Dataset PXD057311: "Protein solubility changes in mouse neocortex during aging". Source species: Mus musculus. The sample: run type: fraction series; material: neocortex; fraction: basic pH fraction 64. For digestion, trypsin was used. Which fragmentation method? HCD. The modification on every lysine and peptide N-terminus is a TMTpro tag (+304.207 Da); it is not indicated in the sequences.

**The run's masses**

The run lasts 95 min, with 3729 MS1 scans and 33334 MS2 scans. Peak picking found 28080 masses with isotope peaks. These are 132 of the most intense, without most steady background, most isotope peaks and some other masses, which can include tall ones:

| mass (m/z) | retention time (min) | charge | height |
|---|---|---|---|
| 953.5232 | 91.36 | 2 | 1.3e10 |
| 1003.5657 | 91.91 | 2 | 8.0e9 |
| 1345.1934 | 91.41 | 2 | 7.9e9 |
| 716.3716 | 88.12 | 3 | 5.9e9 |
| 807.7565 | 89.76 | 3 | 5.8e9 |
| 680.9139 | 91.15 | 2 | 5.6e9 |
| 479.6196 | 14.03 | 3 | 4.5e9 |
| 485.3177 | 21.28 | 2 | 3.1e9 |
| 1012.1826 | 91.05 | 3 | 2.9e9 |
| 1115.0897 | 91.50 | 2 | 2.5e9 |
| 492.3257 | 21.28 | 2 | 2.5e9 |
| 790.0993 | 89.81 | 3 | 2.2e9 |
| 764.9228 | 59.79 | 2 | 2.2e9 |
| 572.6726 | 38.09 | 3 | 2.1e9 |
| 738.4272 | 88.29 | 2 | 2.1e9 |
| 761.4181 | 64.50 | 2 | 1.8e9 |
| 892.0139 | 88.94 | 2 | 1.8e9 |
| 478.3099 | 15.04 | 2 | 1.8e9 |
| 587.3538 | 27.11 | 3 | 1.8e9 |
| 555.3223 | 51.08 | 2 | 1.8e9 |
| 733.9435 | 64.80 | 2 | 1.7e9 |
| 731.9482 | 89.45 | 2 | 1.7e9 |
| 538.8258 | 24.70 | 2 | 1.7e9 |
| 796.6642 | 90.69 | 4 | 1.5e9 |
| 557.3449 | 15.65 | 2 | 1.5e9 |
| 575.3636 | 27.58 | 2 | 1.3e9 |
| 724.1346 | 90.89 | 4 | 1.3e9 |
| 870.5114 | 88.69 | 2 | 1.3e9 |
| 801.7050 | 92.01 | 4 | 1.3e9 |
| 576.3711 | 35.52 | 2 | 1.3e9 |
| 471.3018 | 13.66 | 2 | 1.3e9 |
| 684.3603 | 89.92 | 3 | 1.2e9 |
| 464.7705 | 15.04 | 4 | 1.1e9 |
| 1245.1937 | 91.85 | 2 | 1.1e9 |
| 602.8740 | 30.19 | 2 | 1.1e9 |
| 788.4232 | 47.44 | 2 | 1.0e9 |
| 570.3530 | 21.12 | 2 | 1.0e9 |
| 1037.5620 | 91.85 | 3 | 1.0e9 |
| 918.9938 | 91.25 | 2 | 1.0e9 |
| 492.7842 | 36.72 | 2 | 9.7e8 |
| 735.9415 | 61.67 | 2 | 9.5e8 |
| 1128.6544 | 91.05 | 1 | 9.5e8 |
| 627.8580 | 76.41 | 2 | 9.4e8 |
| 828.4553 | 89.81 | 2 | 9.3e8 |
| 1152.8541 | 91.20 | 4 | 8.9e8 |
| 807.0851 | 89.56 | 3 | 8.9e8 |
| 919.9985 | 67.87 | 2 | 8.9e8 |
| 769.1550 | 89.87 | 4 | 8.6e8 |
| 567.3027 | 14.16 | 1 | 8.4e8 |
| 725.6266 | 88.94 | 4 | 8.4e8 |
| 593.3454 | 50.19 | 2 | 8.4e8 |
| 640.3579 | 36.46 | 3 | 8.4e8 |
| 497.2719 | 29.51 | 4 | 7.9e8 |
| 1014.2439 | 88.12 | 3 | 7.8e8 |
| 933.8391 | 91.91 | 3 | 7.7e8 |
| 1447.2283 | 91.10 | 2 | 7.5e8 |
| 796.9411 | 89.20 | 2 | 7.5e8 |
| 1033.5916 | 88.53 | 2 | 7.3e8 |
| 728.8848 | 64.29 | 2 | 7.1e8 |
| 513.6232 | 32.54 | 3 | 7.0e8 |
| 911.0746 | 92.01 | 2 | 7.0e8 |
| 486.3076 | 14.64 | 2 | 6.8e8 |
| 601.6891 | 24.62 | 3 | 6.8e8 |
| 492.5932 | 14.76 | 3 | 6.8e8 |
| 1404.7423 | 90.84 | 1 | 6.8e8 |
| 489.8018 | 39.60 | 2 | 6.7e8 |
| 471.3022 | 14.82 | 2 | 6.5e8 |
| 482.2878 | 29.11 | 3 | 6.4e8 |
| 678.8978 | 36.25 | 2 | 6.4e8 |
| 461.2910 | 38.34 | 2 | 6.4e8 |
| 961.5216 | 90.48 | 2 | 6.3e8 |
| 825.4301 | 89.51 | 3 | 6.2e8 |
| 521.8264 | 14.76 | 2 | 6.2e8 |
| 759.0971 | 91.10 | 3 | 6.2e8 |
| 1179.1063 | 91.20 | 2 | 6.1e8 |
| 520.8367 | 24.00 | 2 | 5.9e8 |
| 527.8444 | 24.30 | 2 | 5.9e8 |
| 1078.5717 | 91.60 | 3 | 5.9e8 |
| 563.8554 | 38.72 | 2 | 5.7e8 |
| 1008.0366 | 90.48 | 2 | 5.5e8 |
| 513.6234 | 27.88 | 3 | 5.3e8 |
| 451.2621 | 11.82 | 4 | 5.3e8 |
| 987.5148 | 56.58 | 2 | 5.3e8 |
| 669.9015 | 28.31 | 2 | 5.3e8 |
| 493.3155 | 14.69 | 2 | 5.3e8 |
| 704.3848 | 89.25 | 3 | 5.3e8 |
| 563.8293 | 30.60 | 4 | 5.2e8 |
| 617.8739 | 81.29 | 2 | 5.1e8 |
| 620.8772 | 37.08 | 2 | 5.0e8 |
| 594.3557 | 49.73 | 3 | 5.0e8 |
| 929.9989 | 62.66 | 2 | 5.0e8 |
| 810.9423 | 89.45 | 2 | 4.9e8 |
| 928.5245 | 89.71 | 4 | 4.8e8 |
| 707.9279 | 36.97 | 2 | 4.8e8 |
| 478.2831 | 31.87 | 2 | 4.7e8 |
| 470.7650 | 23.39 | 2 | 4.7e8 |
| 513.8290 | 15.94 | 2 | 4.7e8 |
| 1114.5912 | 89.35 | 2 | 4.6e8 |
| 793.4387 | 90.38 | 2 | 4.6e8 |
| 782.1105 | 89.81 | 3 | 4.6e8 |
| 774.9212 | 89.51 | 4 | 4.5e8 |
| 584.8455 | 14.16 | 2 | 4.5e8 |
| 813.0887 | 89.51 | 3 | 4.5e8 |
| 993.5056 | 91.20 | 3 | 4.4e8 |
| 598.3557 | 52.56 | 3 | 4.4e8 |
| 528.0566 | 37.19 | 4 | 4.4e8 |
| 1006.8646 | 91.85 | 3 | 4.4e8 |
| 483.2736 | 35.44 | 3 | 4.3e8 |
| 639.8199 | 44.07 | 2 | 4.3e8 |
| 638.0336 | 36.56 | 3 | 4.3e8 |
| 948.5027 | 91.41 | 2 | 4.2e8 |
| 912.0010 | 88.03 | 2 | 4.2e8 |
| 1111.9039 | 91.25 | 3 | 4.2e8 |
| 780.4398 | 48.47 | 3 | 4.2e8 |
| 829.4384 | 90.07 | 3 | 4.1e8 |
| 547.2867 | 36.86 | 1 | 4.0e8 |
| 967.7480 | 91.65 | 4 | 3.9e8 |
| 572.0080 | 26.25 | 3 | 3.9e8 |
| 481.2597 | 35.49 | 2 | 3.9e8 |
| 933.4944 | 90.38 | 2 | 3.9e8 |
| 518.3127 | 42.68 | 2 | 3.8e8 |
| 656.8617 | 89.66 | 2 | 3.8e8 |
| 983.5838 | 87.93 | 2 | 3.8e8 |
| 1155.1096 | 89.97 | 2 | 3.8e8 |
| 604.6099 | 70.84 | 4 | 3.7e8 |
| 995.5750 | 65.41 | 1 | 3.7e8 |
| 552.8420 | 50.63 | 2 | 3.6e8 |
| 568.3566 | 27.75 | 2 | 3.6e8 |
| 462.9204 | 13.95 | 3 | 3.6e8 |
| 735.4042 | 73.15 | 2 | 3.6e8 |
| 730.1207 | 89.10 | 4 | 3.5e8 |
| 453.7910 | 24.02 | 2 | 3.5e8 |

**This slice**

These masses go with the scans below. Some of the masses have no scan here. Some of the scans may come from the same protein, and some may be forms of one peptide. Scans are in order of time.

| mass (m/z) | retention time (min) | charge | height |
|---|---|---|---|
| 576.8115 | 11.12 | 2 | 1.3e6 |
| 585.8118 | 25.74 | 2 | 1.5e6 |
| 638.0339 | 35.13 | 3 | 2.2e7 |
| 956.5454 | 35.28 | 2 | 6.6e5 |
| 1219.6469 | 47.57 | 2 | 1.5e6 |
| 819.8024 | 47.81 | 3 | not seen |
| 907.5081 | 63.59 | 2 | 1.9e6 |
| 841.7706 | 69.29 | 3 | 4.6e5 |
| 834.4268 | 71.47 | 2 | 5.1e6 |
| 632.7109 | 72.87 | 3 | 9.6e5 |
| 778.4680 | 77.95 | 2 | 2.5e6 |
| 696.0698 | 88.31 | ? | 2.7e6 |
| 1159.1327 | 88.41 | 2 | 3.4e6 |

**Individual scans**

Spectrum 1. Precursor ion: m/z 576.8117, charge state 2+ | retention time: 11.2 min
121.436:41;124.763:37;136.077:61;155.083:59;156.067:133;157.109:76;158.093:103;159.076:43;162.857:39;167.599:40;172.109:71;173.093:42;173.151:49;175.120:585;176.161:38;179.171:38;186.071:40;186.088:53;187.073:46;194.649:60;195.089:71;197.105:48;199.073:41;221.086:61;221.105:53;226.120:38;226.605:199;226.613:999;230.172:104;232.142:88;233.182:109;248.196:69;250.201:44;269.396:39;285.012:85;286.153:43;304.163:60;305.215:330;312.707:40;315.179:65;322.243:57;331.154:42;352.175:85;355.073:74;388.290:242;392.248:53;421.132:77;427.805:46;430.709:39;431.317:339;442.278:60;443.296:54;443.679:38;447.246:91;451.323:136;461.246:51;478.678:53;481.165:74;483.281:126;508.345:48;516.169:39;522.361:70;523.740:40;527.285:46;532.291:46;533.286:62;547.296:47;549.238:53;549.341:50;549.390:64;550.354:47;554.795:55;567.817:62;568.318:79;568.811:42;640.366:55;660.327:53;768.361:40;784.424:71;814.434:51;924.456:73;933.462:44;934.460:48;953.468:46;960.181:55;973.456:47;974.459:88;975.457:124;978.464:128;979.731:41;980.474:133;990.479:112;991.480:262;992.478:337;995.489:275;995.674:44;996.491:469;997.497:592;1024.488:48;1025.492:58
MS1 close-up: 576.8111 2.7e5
Fragment assignments:
* 157.11 = y1-H2O
* 158.09 = y1-NH3
* 175.12 = y1
* 232.14 = y2
* 305.22 = whole tag
* 352.18 = y3-NH3
* 392.25 = b1
* 461.25 = b6 2+
* 640.37 = b3
* 660.33 = y6
* 784.42 = b5
What it could be:
* STFSGHGR (highly likely)
Source protein: Lysosomal alpha-glucosidase (Gaa, P70699)

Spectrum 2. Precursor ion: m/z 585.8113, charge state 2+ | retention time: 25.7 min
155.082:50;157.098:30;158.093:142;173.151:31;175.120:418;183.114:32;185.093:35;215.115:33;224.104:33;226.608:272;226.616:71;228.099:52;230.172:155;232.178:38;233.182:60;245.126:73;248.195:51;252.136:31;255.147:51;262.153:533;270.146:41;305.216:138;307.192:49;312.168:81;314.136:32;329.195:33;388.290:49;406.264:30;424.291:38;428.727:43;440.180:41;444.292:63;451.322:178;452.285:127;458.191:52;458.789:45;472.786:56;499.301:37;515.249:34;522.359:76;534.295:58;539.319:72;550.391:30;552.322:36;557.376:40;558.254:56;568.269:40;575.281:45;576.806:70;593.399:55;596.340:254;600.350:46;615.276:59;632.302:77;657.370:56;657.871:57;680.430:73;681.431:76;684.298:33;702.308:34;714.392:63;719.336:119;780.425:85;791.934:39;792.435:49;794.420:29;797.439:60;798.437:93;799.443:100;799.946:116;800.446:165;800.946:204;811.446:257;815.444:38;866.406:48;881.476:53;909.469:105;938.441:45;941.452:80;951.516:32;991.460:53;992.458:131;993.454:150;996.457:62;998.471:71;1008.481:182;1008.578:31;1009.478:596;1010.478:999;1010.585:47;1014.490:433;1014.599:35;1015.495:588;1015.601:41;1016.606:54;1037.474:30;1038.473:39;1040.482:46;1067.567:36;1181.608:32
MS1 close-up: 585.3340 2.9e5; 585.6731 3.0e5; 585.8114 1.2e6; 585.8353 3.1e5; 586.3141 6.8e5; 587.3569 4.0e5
Fragment assignments:
* 158.09 = y1-NH3
* 175.12 = y1
* 245.13 = y2-NH3
* 262.15 = y2
* 305.22 = whole tag
* 314.14 = internal PSE
* 424.29 = a1
* 452.29 = b1
* 539.32 = b2
* 558.25 = y5-NH3
* 575.28 = y5
* 576.81 = precursor-H2O 2+
* 596.34 = b3
* 615.28 = y6-NH3
* 632.30 = y6
* 702.31 = y7-NH3
* 719.34 = y7
* 780.43 = b5
* 881.48 = a6
* 909.47 = b6
What it could be:
* FSGPSESR (almost certain)
Source protein: Transcription factor HIVEP2 (Hivep2, Q3UHF7)

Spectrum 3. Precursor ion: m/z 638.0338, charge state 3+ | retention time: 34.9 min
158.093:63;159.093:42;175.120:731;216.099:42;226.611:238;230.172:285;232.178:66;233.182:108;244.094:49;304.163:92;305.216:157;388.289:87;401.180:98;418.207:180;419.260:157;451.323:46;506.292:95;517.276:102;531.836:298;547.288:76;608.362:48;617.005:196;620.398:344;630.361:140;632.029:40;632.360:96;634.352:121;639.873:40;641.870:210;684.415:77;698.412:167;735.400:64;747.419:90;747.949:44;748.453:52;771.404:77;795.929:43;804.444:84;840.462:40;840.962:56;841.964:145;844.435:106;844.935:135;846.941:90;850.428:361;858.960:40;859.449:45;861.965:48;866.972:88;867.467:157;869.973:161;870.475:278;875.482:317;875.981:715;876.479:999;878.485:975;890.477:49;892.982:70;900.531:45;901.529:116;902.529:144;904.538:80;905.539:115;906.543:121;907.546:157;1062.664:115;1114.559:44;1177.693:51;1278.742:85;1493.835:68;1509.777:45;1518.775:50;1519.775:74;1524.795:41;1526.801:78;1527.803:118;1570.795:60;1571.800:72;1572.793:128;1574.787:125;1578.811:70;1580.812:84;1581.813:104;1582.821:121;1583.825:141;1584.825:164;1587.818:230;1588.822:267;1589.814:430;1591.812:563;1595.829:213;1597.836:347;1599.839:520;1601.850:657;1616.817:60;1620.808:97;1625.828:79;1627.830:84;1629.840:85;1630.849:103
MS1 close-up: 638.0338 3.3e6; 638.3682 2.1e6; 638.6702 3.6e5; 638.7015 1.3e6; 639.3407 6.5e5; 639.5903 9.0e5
Fragment assignments:
* 158.09 = y1-NH3
* 175.12 = y1
* 304.16 = y2
* 305.22 = whole tag
* 401.18 = y3-NH3
* 418.21 = y3
* 419.26 = b1
* 506.29 = b2
* 517.28 = y4
* 531.84 = y6 2+
* 630.36 = y5
* 632.03 = precursor-H2O 3+
* 632.36 = precursor-NH3 3+
* 634.35 = b3
* 639.87 = y8 2+
* 641.87 = b6 2+
* 698.41 = b7 2+
* 735.40 = b4
* 747.42 = y10 2+
* 747.95 = b8 2+
* 748.45 = b8 2+ isotope
* 850.43 = b5
* 1062.66 = y6
* 1177.69 = y7
* 1278.74 = y8
* 1493.84 = y10
What it could be:
* NSQTDKLVNER (almost certain)
Source protein: Sodium/potassium-transporting ATPase subunit alpha-2 (Atp1a2, Q6PIE5)

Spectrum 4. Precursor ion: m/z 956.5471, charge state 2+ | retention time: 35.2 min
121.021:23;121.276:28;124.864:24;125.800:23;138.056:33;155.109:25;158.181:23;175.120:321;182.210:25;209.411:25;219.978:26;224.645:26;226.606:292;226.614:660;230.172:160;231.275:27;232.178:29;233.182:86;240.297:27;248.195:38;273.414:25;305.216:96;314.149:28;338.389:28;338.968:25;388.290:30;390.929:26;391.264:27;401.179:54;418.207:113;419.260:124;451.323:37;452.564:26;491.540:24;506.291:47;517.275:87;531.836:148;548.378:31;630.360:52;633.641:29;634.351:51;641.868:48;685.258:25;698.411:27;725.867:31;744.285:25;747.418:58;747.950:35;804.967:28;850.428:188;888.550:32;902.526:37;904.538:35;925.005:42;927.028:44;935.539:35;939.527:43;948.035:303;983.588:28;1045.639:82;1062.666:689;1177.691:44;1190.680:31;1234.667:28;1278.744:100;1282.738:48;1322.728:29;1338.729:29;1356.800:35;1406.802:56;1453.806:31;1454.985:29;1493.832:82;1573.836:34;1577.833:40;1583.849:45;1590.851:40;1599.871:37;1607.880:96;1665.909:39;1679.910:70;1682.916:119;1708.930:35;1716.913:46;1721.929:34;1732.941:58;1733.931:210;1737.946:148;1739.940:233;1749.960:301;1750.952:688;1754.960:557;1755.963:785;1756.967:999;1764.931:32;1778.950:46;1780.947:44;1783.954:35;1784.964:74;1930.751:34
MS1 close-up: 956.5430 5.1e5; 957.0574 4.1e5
The same neutral mass as scan 3, in a different charge state and at about the same time. Shared peaks include scan 3's y4, y5, y6, y6 2+, y7, y8, y10 and y10 2+.
Fragment assignments:
* 175.12 = y1
* 305.22 = whole tag
* 391.26 = a1
* 401.18 = y3-NH3
* 418.21 = y3
* 419.26 = b1
* 506.29 = b2
* 517.28 = y4
* 531.84 = y6 2+
* 630.36 = y5
* 634.35 = b3
* 641.87 = b6 2+
* 698.41 = b7 2+
* 747.42 = y10 2+
* 747.95 = b8 2+
* 804.97 = b9 2+
* 850.43 = b5
* 948.04 = precursor-NH3 2+
* 1045.64 = y6-NH3
* 1062.67 = y6
* 1177.69 = y7
* 1278.74 = y8
* 1282.74 = b6
* 1406.80 = y9
* 1493.83 = y10
What it could be:
* NSQTDKLVNER (almost certain)
Source protein: Sodium/potassium-transporting ATPase subunit alpha-2 (Atp1a2, Q6PIE5)

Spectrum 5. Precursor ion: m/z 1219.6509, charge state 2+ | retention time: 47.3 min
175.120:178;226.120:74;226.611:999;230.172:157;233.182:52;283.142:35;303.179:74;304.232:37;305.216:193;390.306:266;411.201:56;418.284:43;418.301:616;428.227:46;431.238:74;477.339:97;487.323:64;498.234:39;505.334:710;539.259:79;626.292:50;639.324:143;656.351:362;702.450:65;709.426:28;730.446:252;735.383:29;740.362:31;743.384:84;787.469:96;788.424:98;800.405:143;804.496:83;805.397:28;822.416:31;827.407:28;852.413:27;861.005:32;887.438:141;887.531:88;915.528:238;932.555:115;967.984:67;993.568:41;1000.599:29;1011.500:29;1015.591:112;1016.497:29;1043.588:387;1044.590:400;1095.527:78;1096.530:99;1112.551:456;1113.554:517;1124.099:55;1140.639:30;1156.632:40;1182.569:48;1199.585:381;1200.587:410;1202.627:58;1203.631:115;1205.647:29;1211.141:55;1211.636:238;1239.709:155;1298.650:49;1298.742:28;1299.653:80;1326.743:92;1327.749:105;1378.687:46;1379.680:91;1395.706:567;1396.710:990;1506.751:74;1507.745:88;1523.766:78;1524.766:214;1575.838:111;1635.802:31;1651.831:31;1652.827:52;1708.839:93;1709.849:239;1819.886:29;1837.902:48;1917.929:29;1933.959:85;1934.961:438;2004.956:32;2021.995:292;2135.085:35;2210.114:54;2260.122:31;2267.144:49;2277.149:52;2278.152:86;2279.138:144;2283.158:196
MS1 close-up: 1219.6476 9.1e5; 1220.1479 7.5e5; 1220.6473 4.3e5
Fragment assignments:
* 175.12 = y1
* 226.12 = internal PQ
* 283.14 = internal PQG
* 303.18 = y2
* 305.22 = whole tag
* 390.31 = a1
* 411.20 = internal PQGQ
* 418.30 = b1
* 431.24 = y3
* 477.34 = a2
* 487.32 = b2-H2O
* 505.33 = b2
* 539.26 = internal PQGQQ
* 639.32 = y5-NH3
* 656.35 = y5
* 702.45 = a4
* 730.45 = b4
* 743.38 = y6
* 787.47 = b5
* 800.41 = y7
* 887.44 = y8
* 887.53 = a6
* 915.53 = b6
* 1015.59 = a7
* 1043.59 = b7
* 1044.59 = b7 isotope
* 1095.53 = y10-NH3
* 1096.53 = y10-NH3 isotope
* 1112.55 = y10
* 1113.55 = y10 isotope
* 1140.64 = b8
* 1199.59 = y11
* 1200.59 = y11 isotope
* 1211.14 = precursor-NH3 2+
* 1239.71 = b9
* 1298.65 = y12
* 1298.74 = a10
* 1326.74 = b10
* 1327.75 = b10 isotope
* 1378.69 = y13-NH3
* 1395.71 = y13
* 1506.75 = y14-NH3
* 1507.75 = y14-NH3 isotope
* 1523.77 = y14
* 1651.83 = y15
* 1652.83 = y15 isotope
* 1708.84 = y16
* 1819.89 = y17-NH3
* 1933.96 = y18
What it could be:
* LSPQGQQPVSPQSGSPQQQR (almost certain)
Source protein: Synapsin-3 (Syn3, Q8JZP2)

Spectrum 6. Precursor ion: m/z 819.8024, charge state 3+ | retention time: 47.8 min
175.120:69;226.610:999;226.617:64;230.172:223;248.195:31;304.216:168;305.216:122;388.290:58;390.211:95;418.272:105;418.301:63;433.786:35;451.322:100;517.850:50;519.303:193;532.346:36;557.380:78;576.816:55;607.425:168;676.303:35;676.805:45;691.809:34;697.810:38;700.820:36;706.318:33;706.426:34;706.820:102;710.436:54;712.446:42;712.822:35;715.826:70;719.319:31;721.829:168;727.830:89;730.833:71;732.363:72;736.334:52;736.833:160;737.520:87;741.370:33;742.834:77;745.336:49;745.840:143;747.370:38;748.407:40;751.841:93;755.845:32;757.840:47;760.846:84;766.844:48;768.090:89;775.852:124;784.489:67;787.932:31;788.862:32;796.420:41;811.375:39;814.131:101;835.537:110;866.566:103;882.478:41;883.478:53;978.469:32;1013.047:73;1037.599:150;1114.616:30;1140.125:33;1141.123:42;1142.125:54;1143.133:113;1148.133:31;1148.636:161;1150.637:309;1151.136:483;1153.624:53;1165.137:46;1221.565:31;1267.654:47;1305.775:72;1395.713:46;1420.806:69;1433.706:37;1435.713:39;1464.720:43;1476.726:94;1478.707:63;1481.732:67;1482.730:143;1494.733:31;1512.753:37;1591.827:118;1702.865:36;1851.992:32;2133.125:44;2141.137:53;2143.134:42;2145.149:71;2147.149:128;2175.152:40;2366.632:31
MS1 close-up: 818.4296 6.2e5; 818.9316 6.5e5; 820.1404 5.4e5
Fragment assignments:
* 304.22 = y2 2+
* 305.22 = whole tag
* 418.27 = y4 2+
* 433.79 = b2 2+
* 451.32 = y1
* 519.30 = y6 2+
* 576.82 = y7 2+
* 607.43 = y2
* 737.52 = b1
* 796.42 = y11 2+
* 814.13 = precursor-NH3 3+
* 835.54 = y4
* 866.57 = b2
* 1037.60 = y6
* 1267.65 = y8
* 1305.78 = b6
* 1395.71 = y9
* 1420.81 = b7
* 1591.83 = y11
* 1702.87 = y12-H2O
What it could be:
* KEPVQDDSDLDRK (almost certain)
Source protein: Cytoplasmic dynein 1 intermediate chain 1 (Dync1i1, O88485)

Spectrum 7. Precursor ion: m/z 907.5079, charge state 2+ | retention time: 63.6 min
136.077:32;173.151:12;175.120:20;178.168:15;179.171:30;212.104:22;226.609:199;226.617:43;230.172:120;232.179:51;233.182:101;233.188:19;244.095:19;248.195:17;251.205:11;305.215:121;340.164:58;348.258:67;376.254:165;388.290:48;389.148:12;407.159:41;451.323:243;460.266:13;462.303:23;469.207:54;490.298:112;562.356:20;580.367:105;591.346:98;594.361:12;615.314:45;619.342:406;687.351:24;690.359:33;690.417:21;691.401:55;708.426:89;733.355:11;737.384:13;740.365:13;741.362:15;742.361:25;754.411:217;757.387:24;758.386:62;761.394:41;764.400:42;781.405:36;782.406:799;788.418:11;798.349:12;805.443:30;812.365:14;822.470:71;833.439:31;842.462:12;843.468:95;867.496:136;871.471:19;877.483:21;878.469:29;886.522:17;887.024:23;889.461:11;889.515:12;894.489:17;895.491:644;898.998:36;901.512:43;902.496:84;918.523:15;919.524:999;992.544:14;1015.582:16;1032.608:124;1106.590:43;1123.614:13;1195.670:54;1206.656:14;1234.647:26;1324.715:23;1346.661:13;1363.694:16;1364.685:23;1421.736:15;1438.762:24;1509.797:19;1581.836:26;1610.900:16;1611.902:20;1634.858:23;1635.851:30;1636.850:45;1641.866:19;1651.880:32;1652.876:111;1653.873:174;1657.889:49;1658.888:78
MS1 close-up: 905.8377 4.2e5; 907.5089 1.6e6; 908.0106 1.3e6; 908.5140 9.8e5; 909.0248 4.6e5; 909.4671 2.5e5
Fragment assignments:
* 136.08 = immonium Y
* 212.10 = internal PN
* 244.10 = internal NE
* 305.22 = whole tag
* 340.16 = internal PNQ
* 348.26 = a1
* 376.25 = b1
* 389.15 = internal NEY-H2O
* 407.16 = internal NEY
* 451.32 = y1
* 460.27 = y5 2+
* 462.30 = a2
* 469.21 = internal PNQE
* 490.30 = b2
* 562.36 = y2-H2O
* 580.37 = y2
* 591.35 = a3
* 619.34 = b3
* 690.42 = y3-H2O
* 691.40 = y3-NH3
* 708.43 = y3
* 754.41 = a4
* 764.40 = b4-H2O
* 782.41 = b4
* 805.44 = y4-NH3
* 822.47 = y4
* 867.50 = a5
* 877.48 = b5-H2O
* 878.47 = b5-NH3
* 895.49 = b5
* 899.00 = precursor-NH3 2+
* 901.51 = y5-H2O
* 902.50 = y5-NH3
* 919.52 = y5
* 992.54 = b6
* 1015.58 = y6-NH3
* 1032.61 = y6
* 1106.59 = b7
* 1195.67 = y7
* 1206.66 = a8
* 1234.65 = b8
* 1324.72 = y8
* 1346.66 = b9-NH3
* 1363.69 = b9
* 1421.74 = y9-NH3
* 1438.76 = y9
What it could be:
* ANEYLPNQEK (almost certain)
Source protein: FERM, ARHGEF and pleckstrin domain-containing protein 2 (Farp2, Q91VS8)

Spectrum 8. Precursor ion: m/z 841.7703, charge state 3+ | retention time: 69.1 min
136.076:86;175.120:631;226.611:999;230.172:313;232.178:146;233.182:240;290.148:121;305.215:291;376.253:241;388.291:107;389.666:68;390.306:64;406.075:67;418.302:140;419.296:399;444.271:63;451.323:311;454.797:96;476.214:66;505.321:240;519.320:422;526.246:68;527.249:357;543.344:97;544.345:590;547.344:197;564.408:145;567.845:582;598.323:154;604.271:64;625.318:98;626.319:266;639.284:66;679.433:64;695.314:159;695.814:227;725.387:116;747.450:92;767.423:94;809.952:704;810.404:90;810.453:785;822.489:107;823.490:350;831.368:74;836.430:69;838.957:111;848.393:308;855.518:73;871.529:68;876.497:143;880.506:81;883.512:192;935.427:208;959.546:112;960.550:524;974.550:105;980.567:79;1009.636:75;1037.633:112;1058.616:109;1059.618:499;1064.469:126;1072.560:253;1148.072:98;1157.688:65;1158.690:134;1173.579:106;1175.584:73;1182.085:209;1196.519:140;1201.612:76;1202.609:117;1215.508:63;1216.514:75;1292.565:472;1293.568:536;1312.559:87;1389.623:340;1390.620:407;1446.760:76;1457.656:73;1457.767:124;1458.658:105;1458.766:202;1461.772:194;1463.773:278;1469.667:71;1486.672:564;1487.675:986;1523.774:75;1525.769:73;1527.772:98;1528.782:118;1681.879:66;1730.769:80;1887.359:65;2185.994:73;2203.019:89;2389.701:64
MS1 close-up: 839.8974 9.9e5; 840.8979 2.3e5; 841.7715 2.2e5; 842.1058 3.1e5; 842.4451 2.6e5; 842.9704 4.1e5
Fragment assignments:
* 175.12 = y1
* 290.15 = y2
* 305.22 = whole tag
* 454.80 = b3 2+
* 476.21 = y4
* 519.32 = b4 2+
* 567.85 = b5 2+
* 604.27 = y5
* 639.28 = internal PPPMES
* 695.31 = y12 2+
* 695.81 = y12 2+ isotope
* 831.37 = y7-NH3
* 848.39 = y7
* 935.43 = y8
* 1009.64 = a4
* 1037.63 = b4
* 1064.47 = y9
* 1292.57 = y11
* 1293.57 = y11 isotope
* 1389.62 = y12
* 1390.62 = y12 isotope
* 1486.67 = y13
* 1487.68 = y13 isotope
What it could be:
* GKNEPPPMESPFQGEDR (almost certain)
Source protein: Transient receptor potential cation channel subfamily V member 2 (Trpv2, Q9WTR1)

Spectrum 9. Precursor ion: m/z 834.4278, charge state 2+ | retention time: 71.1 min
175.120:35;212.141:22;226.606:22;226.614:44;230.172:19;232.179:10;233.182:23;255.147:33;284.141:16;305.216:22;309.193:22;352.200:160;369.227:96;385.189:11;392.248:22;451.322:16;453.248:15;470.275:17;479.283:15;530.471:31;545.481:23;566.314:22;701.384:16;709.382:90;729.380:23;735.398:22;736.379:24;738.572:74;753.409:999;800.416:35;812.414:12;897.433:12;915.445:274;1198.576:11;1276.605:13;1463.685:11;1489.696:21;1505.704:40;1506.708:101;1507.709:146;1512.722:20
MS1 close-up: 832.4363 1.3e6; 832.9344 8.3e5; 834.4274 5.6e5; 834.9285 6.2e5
Fragment assignments:
* 175.12 = y1
* 255.15 = y2-NH3
* 284.14 = internal PW
* 305.22 = whole tag
* 352.20 = y3-NH3
* 369.23 = y3
* 385.19 = internal PWT
* 392.25 = b1
* 453.25 = y4-NH3
* 470.28 = y4
* 479.28 = b2
* 566.31 = b3
* 701.38 = a4
* 729.38 = b4
* 735.40 = y6-H2O
* 736.38 = y6-NH3
* 753.41 = y6
* 800.42 = b5
* 897.43 = b6-H2O
* 915.45 = b6
* 1198.58 = b8
* 1276.61 = y11
What it could be:
* SSSYADPWTPPR (almost certain)
Source protein: Actin-binding LIM protein 3 (Ablim3, Q69ZX8)

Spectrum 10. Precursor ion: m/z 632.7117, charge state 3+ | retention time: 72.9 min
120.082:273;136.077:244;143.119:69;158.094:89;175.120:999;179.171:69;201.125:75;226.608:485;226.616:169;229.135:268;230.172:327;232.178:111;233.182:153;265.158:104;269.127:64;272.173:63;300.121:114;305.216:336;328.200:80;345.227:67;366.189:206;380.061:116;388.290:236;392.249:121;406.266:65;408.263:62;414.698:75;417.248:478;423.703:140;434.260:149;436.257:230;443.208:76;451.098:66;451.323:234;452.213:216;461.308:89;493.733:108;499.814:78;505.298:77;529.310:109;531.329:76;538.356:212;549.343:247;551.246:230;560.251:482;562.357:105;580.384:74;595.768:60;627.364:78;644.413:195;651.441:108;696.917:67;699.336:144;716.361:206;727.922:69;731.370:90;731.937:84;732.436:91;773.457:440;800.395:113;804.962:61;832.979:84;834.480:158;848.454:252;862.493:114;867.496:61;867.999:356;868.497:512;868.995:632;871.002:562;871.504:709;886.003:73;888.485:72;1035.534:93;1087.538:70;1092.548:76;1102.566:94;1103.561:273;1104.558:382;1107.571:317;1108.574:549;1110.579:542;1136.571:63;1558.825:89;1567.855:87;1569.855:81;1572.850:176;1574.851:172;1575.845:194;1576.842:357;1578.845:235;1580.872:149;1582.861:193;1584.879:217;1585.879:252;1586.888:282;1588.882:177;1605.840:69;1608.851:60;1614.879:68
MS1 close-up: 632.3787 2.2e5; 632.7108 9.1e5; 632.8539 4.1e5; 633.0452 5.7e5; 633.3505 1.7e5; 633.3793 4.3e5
Fragment assignments:
* 158.09 = y1-NH3
* 175.12 = y1
* 305.22 = whole tag
* 328.20 = y3-NH3
* 345.23 = y3
* 406.27 = a1
* 434.26 = b1
* 505.30 = b2
* 531.33 = y5
* 644.41 = y6
* 731.94 = y11 2+
* 732.44 = y11 2+ isotope
* 773.46 = y7
* 804.96 = b10 2+
* 888.49 = y8
What it could be:
* EAAKDELSVGLR (highly likely)
Source protein: Unconventional myosin-XVIIIa (Myo18a, A0A4Y5WWJ7)

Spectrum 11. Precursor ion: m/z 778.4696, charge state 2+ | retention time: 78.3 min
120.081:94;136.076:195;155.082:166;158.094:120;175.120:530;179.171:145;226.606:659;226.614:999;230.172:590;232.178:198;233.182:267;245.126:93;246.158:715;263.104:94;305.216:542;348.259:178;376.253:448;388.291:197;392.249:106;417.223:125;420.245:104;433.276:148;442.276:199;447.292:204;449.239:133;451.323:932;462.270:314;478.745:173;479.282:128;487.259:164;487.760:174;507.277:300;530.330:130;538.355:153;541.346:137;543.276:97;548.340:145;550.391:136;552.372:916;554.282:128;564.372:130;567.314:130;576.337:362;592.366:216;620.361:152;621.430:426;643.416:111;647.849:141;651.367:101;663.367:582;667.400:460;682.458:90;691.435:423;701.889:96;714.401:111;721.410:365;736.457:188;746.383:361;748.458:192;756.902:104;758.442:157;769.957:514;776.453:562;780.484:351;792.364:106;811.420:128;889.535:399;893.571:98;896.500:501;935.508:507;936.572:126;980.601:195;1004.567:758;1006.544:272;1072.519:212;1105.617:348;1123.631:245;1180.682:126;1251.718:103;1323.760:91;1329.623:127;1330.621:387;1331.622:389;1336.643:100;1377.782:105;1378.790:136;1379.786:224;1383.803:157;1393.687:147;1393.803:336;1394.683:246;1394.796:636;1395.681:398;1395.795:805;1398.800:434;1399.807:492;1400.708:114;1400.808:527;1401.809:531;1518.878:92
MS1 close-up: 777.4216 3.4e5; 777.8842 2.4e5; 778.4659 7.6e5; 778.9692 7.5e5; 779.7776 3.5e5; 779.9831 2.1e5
Fragment assignments:
* 305.22 = whole tag
* 348.26 = a1
* 376.25 = b1
* 447.29 = b2
* 451.32 = y1
* 548.34 = a3
* 552.37 = y2
* 576.34 = b3
* 663.37 = b4
* 667.40 = y3
* 748.46 = a5
* 758.44 = b5-H2O
* 769.96 = precursor-NH3 2+
* 776.45 = b5
* 780.48 = y4
* 889.54 = b6
* 893.57 = y5
* 980.60 = y6
* 1004.57 = b7
* 1105.62 = b8
* 1180.68 = y8
What it could be:
* AAESIIDTK (almost certain)
Source protein: DNA-directed RNA polymerase I subunit RPA49 (Polr1e, Q8K202)
Further peaks fit a co-eluting peptide: SDLTVDAVK (2+), giving b2 507.28, y2 550.39, b3 620.36, y3 621.43, b4 721.41, y4 736.46, b6 935.51, y6 936.57, b7 1006.54

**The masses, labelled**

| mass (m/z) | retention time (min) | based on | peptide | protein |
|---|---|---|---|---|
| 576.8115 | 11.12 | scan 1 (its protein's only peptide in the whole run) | STFSGHGR | Gaa (rests on one peptide) |
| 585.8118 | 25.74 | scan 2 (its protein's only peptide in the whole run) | FSGPSESR | Hivep2 (rests on one peptide) |
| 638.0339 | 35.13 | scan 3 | NSQTDKLVNER | Atp1a2 |
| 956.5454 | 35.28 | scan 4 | NSQTDKLVNER | Atp1a2 |
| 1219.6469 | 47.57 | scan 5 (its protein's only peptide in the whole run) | LSPQGQQPVSPQSGSPQQQR | Syn3 (rests on one peptide) |
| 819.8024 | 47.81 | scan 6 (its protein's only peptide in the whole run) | KEPVQDDSDLDRK | Dync1i1 (rests on one peptide) |
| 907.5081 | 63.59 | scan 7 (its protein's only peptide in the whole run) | ANEYLPNQEK | Farp2 (rests on one peptide) |
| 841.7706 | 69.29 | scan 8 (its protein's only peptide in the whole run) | GKNEPPPMESPFQGEDR | Trpv2 (rests on one peptide) |
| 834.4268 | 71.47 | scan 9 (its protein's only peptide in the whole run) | SSSYADPWTPPR | Ablim3 (rests on one peptide) |
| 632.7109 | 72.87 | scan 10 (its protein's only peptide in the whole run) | EAAKDELSVGLR | Myo18a (rests on one peptide) |
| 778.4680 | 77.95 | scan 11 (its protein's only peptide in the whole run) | AAESIIDTK | Polr1e (rests on one peptide) |
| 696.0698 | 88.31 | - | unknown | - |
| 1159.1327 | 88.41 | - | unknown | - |